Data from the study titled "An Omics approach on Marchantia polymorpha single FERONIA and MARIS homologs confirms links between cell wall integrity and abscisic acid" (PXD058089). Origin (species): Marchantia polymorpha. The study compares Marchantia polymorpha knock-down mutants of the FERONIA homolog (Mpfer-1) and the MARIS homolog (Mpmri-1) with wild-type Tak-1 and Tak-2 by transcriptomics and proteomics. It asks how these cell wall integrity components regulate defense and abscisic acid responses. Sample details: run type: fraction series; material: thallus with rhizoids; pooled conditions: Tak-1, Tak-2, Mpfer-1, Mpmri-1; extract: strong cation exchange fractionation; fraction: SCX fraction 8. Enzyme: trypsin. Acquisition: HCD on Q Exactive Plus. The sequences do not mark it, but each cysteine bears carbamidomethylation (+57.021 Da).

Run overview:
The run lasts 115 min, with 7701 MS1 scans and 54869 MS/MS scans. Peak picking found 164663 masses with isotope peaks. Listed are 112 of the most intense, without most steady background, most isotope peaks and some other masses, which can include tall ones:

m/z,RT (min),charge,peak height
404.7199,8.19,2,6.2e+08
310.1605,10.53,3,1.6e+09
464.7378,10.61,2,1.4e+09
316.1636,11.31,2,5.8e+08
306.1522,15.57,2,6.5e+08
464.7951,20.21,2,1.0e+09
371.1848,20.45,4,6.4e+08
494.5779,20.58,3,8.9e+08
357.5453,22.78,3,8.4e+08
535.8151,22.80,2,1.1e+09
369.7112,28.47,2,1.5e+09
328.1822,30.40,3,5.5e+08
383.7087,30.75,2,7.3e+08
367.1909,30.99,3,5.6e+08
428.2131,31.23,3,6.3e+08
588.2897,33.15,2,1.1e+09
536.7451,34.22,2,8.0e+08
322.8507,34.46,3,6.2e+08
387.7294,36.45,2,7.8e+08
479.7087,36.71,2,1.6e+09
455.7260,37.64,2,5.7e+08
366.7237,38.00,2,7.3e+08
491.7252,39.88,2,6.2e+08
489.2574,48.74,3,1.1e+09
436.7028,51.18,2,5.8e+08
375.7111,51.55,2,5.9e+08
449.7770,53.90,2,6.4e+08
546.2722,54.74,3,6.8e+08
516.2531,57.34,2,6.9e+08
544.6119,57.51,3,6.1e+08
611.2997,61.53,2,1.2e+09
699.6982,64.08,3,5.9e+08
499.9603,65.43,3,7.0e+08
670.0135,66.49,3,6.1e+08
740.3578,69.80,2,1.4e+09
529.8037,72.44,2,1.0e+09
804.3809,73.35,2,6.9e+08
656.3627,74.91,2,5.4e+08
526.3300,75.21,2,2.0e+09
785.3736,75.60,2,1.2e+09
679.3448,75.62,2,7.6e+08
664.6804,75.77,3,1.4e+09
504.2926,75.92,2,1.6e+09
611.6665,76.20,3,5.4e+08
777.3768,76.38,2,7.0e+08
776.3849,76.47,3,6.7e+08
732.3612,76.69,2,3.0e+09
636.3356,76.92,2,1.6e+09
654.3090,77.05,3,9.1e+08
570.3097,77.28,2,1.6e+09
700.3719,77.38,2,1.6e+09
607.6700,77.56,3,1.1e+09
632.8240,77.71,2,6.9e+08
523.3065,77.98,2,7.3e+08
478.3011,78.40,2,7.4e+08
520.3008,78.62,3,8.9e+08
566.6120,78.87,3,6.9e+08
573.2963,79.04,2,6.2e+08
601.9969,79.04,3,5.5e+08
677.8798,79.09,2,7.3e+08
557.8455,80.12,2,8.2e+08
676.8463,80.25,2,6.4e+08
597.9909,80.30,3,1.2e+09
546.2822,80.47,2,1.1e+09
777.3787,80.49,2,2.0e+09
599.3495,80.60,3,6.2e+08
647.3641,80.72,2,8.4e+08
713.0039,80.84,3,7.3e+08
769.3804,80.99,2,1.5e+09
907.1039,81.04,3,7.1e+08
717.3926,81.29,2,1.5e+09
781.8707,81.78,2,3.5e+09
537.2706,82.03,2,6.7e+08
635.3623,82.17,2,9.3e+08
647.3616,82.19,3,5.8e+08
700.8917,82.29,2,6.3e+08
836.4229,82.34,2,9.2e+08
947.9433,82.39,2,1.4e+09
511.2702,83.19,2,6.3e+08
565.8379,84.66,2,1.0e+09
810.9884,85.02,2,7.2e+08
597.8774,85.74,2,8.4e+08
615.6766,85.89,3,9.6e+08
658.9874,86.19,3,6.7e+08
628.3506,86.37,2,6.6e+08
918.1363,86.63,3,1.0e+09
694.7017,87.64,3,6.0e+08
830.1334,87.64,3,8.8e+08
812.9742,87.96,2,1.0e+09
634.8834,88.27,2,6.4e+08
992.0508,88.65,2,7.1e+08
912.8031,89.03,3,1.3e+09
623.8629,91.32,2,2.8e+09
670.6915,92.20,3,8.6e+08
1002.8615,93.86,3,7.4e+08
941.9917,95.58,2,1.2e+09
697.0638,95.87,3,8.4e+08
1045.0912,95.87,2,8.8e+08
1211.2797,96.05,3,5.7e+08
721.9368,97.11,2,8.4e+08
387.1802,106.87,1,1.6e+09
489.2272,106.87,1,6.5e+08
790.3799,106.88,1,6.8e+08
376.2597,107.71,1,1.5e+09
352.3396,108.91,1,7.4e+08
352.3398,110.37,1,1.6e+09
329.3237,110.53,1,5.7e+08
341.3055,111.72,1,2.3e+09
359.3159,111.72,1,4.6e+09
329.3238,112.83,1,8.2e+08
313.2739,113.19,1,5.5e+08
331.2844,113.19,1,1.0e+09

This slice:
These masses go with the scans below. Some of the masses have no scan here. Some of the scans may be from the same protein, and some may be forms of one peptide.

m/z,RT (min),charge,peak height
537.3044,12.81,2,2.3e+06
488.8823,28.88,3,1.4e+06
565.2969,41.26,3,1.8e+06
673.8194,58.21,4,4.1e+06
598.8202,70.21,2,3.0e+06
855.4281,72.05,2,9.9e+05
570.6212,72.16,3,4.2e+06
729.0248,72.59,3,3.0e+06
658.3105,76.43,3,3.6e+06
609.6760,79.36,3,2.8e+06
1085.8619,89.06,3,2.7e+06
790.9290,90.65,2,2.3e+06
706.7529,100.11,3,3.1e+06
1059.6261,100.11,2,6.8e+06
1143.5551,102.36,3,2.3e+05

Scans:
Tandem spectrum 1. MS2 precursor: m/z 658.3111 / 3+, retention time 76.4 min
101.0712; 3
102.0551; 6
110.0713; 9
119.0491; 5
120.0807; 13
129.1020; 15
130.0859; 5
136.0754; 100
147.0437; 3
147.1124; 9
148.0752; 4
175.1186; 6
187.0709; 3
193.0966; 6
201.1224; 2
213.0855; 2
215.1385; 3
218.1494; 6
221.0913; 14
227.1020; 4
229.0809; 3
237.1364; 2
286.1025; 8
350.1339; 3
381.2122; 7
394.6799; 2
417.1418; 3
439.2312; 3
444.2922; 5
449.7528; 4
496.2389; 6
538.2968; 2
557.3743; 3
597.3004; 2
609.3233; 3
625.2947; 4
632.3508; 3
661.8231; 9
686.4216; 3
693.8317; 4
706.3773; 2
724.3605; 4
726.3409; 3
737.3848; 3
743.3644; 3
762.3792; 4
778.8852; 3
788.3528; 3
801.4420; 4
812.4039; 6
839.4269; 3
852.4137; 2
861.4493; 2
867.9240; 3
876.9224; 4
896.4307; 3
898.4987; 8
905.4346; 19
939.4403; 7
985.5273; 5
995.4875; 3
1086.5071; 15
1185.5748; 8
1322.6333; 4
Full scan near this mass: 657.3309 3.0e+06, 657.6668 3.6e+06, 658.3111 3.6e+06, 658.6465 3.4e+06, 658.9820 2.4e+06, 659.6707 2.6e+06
What each peak is:
101.0712: immonium Q
102.0551: immonium E
110.0713: immonium H
120.0807: immonium F
129.1020: y1-H2O
130.0859: y1-NH3
136.0754: immonium Y
147.1124: y1
187.0709: internal GE
193.0966: a2
201.1224: y2-NH3
218.1494: y2
221.0913: b2
237.1364: internal HV
350.1339: b3
381.2122: y3
394.6799: b7(2+)
439.2312: internal TSLH
496.2389: y4
609.3233: y5
661.8231: y11(2+)
737.3848: y6
788.3528: b7
812.4039: y14(2+)
852.4137: y7
867.9240: y15-H2O(2+)
876.9224: y15(2+)
896.4307: y16-H2O(2+)
905.4346: y16(2+)
939.4403: y8
1086.5071: y9
1185.5748: y10
1322.6333: y11
Best match: YGETSLHVFSDQIDYAK
Confidence in the match: 0.90
Source protein: Small ribosomal subunit protein uS3m (RPS3, P26865)

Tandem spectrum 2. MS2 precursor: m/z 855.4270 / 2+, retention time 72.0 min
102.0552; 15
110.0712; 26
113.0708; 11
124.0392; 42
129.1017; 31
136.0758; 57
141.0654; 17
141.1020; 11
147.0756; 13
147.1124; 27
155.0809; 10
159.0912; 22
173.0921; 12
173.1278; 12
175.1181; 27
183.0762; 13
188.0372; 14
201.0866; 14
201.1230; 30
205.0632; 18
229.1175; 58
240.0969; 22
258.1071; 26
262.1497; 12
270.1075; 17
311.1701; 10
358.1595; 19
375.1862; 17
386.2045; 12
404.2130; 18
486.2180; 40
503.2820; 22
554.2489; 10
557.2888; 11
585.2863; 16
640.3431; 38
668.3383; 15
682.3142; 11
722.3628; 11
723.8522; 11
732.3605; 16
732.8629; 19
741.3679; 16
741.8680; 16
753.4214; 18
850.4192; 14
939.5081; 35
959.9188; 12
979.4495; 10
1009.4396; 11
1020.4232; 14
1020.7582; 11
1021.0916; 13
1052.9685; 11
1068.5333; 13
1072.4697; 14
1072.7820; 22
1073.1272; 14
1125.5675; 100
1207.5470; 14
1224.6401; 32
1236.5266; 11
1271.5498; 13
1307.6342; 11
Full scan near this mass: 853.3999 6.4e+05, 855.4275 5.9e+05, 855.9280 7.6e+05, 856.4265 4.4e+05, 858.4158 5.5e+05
What each peak is:
102.0552: immonium E
110.0712: immonium H
129.1017: y1-H2O
147.1124: y1
159.0912: immonium W
201.1230: a2
229.1175: b2
240.0969: internal EQ-H2O
258.1071: internal EQ
358.1595: b3
386.2045: y3-H2O
404.2130: y3
486.2180: b4
503.2820: y4
557.2888: a5
585.2863: b5
640.3431: y5
668.3383: y11-NH3(2+)
732.3605: y12-H2O(2+)
732.8629: y12-NH3(2+)
741.3679: y12(2+)
741.8680: y12(2+) M+1
753.4214: y6
939.5081: y7
1068.5333: y8
1125.5675: y9
1224.6401: y10
Best match: VEEQVGEWLHVQEK
Confidence in the match: 0.99
Source protein: Sulfate ABC transporter substrate-binding protein (Mp_4g19280, A0AAF6BBJ3)

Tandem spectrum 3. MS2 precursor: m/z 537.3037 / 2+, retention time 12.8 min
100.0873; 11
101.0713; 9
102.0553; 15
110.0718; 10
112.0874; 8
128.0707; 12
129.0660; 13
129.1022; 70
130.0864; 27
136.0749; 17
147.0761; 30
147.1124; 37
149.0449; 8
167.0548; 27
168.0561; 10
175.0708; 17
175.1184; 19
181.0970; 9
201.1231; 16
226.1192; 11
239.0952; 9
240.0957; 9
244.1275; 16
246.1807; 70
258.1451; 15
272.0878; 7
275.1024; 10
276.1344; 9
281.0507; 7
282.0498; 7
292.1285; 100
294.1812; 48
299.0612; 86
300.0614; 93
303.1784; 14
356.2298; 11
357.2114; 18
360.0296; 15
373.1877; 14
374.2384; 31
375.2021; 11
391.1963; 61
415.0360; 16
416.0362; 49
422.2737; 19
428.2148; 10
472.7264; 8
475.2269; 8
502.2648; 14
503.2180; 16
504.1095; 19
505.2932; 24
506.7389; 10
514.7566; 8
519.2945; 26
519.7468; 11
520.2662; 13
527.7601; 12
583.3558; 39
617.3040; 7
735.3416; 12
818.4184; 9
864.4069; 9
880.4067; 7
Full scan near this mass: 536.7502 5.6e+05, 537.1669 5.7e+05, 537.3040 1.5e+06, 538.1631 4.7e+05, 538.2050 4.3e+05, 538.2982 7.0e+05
What each peak is: -
Best match: unidentified

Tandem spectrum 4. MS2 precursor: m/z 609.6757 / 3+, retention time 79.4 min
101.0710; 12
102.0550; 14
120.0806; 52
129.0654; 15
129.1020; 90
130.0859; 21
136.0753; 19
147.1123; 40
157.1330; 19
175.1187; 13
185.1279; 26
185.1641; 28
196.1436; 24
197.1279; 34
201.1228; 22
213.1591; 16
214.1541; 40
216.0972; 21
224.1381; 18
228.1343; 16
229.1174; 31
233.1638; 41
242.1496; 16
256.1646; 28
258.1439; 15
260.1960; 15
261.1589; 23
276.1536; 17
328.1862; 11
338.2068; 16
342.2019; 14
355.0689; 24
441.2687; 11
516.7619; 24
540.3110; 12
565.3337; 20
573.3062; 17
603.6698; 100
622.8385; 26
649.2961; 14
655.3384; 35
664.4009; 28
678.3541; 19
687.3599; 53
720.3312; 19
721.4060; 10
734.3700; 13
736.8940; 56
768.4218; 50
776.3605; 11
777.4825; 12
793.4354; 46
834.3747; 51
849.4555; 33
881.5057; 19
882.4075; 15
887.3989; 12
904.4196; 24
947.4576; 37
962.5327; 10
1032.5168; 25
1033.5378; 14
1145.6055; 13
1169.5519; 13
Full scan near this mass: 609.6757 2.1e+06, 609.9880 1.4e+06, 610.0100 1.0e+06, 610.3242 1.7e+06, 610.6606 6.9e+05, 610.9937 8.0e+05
What each peak is:
101.0710: a1
102.0550: immonium E
129.1020: y1-H2O
130.0859: y1-NH3
147.1123: y1
185.1641: internal IV-CO
213.1591: internal IV
214.1541: a2
224.1381: b2-H2O
242.1496: b2
258.1439: y2-H2O
276.1536: y2
328.1862: internal VEV
338.2068: b3-NH3
342.2019: internal IVE
441.2687: internal IVEV
516.7619: y8(2+)
565.3337: b5-H2O
573.3062: y9(2+)
603.6698: prec-H2O(3+)
622.8385: y10(2+)
664.4009: b6-H2O
678.3541: y11-H2O(2+)
687.3599: y11(2+)
736.8940: y12(2+)
776.3605: y6
777.4825: b7-H2O
793.4354: y13(2+)
887.3989: y7-NH3
904.4196: y7
1032.5168: y8
1145.6055: y9
Best match: QIIVEVIKQEEEIEK
Confidence in the match: 0.99
Source protein: Micro-fibrillar-associated protein 1 C-terminal domain-containing protein (AXG93_1864s1410, A0A176WR54)
Probable second peptide in the scan: DLKPSNLLLNANCDLK, 3+, precursor 609.99. Ions: b2 229.1174, y2 260.1960, y5 649.2961, b6 655.3384, y6 720.3312, b7 768.4218, y7 834.3747, b8 881.5057, y8 947.4576

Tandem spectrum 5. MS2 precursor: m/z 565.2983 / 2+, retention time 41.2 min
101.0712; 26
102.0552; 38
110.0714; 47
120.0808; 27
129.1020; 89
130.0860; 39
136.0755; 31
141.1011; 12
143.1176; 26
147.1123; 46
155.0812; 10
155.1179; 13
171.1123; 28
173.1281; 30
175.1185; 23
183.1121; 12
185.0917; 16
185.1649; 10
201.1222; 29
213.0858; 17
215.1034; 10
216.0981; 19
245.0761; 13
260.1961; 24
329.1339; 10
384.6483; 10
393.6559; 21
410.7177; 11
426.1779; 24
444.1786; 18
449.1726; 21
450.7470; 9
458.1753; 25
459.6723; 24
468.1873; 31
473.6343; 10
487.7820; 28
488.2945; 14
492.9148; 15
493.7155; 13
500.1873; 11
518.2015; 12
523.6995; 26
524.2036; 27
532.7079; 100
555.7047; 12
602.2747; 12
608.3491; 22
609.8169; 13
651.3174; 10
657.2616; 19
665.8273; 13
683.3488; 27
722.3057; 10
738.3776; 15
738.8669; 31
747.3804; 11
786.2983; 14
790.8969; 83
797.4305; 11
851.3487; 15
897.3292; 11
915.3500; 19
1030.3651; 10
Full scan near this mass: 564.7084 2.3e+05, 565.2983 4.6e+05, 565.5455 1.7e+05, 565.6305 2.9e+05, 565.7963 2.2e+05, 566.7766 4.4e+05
What each peak is: -
Best match: no reliable match

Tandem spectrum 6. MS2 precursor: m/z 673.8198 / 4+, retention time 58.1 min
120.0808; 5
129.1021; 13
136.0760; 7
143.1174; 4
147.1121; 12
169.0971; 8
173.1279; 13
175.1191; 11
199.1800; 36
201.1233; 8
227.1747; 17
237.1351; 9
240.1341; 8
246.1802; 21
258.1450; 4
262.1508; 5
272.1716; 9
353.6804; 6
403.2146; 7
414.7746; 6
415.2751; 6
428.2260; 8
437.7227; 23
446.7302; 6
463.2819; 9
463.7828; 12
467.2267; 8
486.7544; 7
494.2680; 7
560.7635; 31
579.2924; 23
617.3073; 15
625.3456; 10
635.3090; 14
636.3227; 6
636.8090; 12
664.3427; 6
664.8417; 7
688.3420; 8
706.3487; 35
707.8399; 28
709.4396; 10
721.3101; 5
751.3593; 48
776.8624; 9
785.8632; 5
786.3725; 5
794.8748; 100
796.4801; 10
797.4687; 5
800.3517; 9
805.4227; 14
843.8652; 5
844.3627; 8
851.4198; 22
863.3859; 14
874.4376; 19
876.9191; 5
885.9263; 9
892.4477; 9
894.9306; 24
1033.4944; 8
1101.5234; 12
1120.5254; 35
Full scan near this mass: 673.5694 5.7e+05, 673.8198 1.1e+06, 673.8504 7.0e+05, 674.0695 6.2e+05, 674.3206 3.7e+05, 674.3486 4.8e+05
What each peak is: -
Best match: unassigned

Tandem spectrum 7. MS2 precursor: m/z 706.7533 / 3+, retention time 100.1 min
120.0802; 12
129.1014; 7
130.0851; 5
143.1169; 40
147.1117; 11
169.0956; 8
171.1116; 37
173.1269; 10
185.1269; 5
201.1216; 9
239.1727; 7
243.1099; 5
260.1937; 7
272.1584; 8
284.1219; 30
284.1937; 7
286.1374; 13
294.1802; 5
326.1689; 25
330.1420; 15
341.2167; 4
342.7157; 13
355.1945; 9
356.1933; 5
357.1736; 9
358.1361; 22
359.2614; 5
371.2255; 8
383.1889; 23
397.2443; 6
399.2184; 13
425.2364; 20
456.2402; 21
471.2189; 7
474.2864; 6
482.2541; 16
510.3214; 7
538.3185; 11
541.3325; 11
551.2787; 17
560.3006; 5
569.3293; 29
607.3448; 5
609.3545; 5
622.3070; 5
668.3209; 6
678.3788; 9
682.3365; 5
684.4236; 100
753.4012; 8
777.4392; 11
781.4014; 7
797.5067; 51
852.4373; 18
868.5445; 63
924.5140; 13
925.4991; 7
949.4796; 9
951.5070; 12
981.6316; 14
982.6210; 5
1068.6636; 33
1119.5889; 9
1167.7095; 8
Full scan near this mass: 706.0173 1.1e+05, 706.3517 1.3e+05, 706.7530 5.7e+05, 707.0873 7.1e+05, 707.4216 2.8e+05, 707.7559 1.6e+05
What each peak is:
129.1014: y1-H2O
130.0851: y1-NH3
143.1169: a2
147.1117: y1
169.0956: internal PA
171.1116: b2
173.1269: internal SL-CO
185.1269: internal LA
201.1216: internal SL
260.1937: y2
272.1584: internal SLA
284.1219: internal PAD
284.1937: b3
286.1374: internal IDG
326.1689: internal PLD
342.7157: y6(2+)
359.2614: y3
371.2255: a4
383.1889: internal DGLP
399.2184: b4
425.2364: internal PLDV
456.2402: b5
474.2864: y4
482.2541: internal PADVV
538.3185: internal PLDVL
541.3325: a6
569.3293: b6
684.4236: y6
797.5067: y7
852.4373: b9
868.5445: y8
951.5070: b10
981.6316: y9
1068.6636: y10
1119.5889: b12-H2O
1167.7095: y11
Best match: AVIDGLPADVVSLALPLDVLK
Confidence in the match: 0.99
Source protein: Sulfate ABC transporter substrate-binding protein (Mp_4g19280, A0AAF6BBJ3)

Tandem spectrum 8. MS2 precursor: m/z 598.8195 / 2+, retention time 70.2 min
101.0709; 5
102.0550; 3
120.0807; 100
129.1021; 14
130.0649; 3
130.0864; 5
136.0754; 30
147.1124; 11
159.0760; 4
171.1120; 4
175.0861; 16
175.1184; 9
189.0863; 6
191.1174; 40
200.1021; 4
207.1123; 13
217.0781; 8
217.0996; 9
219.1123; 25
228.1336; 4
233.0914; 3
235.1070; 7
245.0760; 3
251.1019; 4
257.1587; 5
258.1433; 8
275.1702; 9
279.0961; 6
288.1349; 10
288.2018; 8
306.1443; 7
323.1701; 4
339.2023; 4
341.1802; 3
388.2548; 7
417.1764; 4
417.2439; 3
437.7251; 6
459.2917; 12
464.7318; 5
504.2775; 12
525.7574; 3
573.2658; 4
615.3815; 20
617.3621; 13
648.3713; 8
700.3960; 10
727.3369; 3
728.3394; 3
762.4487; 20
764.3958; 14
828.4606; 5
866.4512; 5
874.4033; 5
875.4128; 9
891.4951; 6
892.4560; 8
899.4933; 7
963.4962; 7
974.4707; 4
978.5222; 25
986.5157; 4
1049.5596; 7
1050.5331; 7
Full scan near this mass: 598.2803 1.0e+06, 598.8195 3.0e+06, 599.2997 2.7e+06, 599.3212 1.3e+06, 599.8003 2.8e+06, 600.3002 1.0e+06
What each peak is:
101.0709: immonium Q
102.0550: immonium E
120.0807: immonium F
129.1021: y1-H2O
130.0864: y1-NH3
147.1124: y1
159.0760: internal AS
171.1120: internal VA
191.1174: a2
219.1123: b2
228.1336: internal GVA
257.1587: y2-H2O
258.1433: y2-NH3
275.1702: y2
288.1349: b3-H2O
306.1443: b3
388.2548: y3
417.1764: b4-H2O
459.2917: y4
615.3815: y6
762.4487: y7
891.4951: y8
978.5222: y9
1049.5596: y10
1050.5331: b10
Best match: FASEFGVAIQK
Confidence in the match: 0.99
Source protein: Carboxypeptidase (AXG93_4875s1090, A0A176WML6)

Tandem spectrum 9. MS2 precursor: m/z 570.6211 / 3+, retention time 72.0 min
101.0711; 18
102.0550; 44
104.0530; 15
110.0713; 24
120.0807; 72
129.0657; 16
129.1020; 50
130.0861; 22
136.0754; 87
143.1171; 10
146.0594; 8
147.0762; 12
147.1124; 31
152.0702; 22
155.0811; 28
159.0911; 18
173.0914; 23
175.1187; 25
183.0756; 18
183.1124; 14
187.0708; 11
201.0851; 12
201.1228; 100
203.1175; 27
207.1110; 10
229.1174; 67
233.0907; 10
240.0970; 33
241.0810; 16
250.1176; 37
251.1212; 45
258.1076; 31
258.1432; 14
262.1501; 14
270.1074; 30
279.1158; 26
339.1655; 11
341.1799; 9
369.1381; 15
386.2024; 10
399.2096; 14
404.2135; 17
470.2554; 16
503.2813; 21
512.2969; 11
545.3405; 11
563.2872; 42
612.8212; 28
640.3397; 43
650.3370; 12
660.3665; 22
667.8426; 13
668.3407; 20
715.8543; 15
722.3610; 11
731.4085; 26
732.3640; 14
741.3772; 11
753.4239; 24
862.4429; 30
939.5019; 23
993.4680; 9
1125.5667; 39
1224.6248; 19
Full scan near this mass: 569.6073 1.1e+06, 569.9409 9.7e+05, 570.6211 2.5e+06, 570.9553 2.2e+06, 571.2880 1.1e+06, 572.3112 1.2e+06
Same neutral mass as scan 2, in a different charge state and at about the same time. Shared peaks include scan 2's y3, y4, y5, y6, y7, y9, y10 and y12(2+).
What each peak is:
101.0711: immonium Q
102.0550: immonium E
110.0713: immonium H
129.1020: y1-H2O
130.0861: y1-NH3
147.1124: y1
159.0911: immonium W
201.1228: a2
229.1174: b2
258.1432: y2-H2O
386.2024: y3-H2O
404.2135: y3
470.2554: y7(2+)
503.2813: y4
563.2872: y9(2+)
612.8212: y10(2+)
640.3397: y5
667.8426: y11-H2O(2+)
668.3407: y11-NH3(2+)
732.3640: y12-H2O(2+)
741.3772: y12(2+)
753.4239: y6
939.5019: y7
1125.5667: y9
1224.6248: y10
Best match: VEEQVGEWLHVQEK
Confidence in the match: 0.99
Source protein: Sulfate ABC transporter substrate-binding protein (Mp_4g19280, A0AAF6BBJ3)

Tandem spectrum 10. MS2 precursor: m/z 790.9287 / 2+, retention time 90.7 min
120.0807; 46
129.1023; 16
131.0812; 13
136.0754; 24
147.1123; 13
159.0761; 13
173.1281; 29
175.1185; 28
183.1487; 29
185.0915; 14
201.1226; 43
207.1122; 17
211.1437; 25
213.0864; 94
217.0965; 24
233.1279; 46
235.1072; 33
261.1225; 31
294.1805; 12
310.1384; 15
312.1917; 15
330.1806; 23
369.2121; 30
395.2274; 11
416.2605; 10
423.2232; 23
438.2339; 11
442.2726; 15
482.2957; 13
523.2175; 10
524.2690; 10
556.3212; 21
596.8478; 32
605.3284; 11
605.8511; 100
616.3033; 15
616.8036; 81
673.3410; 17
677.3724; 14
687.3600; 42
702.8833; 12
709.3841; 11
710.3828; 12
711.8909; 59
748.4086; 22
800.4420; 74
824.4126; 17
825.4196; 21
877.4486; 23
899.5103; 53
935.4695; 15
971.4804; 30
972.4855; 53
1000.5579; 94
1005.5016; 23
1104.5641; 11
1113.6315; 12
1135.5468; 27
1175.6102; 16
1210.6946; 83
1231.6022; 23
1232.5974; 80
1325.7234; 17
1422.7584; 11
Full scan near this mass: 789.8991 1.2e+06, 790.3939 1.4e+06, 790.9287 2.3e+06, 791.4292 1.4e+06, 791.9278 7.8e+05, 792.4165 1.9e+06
What each peak is:
131.0812: a2
159.0761: b2
175.1185: y1
294.1805: internal PLT-H2O
310.1384: internal PDP
312.1917: internal PLT
423.2232: internal PDPL
442.2726: y4
524.2690: internal PDPLT
556.3212: y5
596.8478: y11-H2O(2+)
605.8511: y11(2+)
687.3600: y6
702.8833: y13-H2O(2+)
711.8909: y13(2+)
800.4420: y7
899.5103: y8
1000.5579: y9
1210.6946: y11
1325.7234: y12
Best match: SAPDPLTVIMNGPIR
Confidence in the match: 0.99
Source protein: Carboxypeptidase (AXG93_4875s1090, A0A176WML6)

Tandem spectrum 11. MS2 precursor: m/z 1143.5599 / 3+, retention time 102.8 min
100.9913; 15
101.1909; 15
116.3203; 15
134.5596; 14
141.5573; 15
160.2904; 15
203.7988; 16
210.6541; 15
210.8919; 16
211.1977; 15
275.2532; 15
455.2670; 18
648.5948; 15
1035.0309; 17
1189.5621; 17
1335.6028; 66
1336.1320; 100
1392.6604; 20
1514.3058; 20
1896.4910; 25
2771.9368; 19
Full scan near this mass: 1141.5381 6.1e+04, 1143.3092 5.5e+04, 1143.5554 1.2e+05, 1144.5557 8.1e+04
What each peak is: -
Best match: no reliable match

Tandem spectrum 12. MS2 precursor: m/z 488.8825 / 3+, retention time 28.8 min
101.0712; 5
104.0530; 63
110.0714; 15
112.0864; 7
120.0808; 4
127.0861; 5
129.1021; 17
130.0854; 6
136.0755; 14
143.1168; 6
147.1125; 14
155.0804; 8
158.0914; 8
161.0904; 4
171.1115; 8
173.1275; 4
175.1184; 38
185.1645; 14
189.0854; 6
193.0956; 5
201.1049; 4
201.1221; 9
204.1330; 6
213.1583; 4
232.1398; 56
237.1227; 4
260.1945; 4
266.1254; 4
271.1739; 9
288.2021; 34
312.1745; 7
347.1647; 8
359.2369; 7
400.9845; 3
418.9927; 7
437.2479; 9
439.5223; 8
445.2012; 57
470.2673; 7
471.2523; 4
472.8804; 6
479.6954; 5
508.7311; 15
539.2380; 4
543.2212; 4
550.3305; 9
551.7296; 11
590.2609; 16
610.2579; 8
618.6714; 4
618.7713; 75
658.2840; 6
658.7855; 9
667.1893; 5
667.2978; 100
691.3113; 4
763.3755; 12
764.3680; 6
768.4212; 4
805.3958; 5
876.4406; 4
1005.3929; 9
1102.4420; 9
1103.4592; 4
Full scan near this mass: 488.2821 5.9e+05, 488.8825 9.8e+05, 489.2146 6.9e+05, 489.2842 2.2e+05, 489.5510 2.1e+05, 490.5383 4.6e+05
What each peak is: -
Best match: not identified

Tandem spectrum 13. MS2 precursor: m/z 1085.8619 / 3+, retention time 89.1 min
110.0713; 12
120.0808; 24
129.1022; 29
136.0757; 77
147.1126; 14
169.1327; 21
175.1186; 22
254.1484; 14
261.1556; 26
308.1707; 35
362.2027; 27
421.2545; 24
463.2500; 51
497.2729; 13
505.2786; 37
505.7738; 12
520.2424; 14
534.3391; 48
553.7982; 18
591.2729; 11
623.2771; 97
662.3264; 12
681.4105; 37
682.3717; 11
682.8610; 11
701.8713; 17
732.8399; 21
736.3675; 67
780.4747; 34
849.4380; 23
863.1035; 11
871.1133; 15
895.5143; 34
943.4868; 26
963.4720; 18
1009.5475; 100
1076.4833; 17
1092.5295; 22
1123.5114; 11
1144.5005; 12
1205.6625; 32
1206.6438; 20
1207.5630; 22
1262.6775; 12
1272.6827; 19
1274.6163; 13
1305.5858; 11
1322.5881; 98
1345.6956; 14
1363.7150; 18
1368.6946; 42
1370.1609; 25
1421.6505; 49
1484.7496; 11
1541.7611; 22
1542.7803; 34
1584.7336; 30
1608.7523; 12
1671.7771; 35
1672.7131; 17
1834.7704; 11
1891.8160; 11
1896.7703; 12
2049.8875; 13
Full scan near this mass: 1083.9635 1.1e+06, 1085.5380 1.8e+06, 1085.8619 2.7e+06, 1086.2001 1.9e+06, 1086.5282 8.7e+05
What each peak is:
110.0713: immonium H
120.0808: immonium F
129.1022: y1-H2O
136.0757: immonium Y
147.1126: y1
254.1484: internal PVG
261.1556: y2
308.1707: b3
362.2027: y3
421.2545: b4
463.2500: y4
505.2786: b9(2+)
534.3391: b5
553.7982: b10(2+)
623.2771: y5
681.4105: b6
682.3717: b13(2+)
701.8713: b14-H2O(2+)
736.3675: y6
780.4747: b7
849.4380: y7
895.5143: b8
1009.5475: b9
1092.5295: y9
1123.5114: y20(2+)
1205.6625: b11
1207.5630: y10
1262.6775: b12
1305.5858: y11-NH3
1322.5881: y11
1363.7150: b13
1421.6505: y12
1584.7336: y13
1671.7771: y14
1891.8160: y16
2049.8875: y18
Best match: VAHLLFVDNPVGTGYSYVDDENLLCTTNK picked at isotope +1
Confidence in the match: 0.99
Source protein: Carboxypeptidase (AXG93_4875s1090, A0A176WML6)

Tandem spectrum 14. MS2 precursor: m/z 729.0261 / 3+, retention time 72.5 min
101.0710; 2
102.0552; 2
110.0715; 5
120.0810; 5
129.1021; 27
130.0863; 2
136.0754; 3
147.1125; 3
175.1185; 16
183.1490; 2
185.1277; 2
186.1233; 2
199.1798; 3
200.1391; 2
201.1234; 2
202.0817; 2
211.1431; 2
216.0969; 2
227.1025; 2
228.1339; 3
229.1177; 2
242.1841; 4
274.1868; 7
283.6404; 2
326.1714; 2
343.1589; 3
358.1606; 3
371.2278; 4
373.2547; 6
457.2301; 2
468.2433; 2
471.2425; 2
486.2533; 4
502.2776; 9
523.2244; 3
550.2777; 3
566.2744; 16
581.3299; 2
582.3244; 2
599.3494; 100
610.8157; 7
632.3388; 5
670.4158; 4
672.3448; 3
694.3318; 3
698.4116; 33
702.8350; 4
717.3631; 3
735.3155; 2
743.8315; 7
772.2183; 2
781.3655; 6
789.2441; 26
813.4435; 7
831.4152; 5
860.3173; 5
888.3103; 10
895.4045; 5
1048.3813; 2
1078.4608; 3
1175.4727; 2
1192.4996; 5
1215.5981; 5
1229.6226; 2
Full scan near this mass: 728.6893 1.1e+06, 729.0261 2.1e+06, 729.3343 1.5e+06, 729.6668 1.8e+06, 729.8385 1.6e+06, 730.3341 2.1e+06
What each peak is: -
Best match: no confident match

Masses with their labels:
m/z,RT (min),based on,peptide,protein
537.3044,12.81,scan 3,unassigned,-
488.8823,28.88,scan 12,unassigned,-
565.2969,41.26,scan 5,unassigned,-
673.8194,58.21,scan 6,unassigned,-
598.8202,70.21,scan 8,FASEFGVAIQK,Carboxypeptidase (A0A176WML6)
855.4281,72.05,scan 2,VEEQVGEWLHVQEK,Sulfate ABC transporter substrate-binding protein (A0AAF6BBJ3)
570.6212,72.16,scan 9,VEEQVGEWLHVQEK,Sulfate ABC transporter substrate-binding protein (A0AAF6BBJ3)
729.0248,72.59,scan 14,unassigned,-
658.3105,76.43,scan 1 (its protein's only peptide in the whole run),YGETSLHVFSDQIDYAK,RPS3 (rests on one peptide)
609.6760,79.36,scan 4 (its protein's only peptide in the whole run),QIIVEVIKQEEEIEK,Micro-fibrillar-associated protein 1 C-terminal domain-containing protein (A0A176WR54) (rests on one peptide)
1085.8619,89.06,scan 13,VAHLLFVDNPVGTGYSYVDDENLLCTTNK picked at isotope +1,Carboxypeptidase (A0A176WML6)
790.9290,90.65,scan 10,SAPDPLTVIMNGPIR,Carboxypeptidase (A0A176WML6)
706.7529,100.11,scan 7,AVIDGLPADVVSLALPLDVLK,Sulfate ABC transporter substrate-binding protein (A0AAF6BBJ3)
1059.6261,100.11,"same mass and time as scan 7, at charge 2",AVIDGLPADVVSLALPLDVLK,Sulfate ABC transporter substrate-binding protein (A0AAF6BBJ3)
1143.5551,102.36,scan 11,unassigned,-

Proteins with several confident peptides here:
- Scans 2, 7 and 9: 2 peptides of Sulfate ABC transporter substrate-binding protein (Mp_4g19280, A0AAF6BBJ3). These scans cover residues 201-221 and 434-447 of its 469 residues.
- Scans 8, 10 and 13: 3 peptides of Carboxypeptidase (AXG93_4875s1090, A0A176WML6). These scans cover residues 141-169, 205-215 and 329-343 of its 501 residues.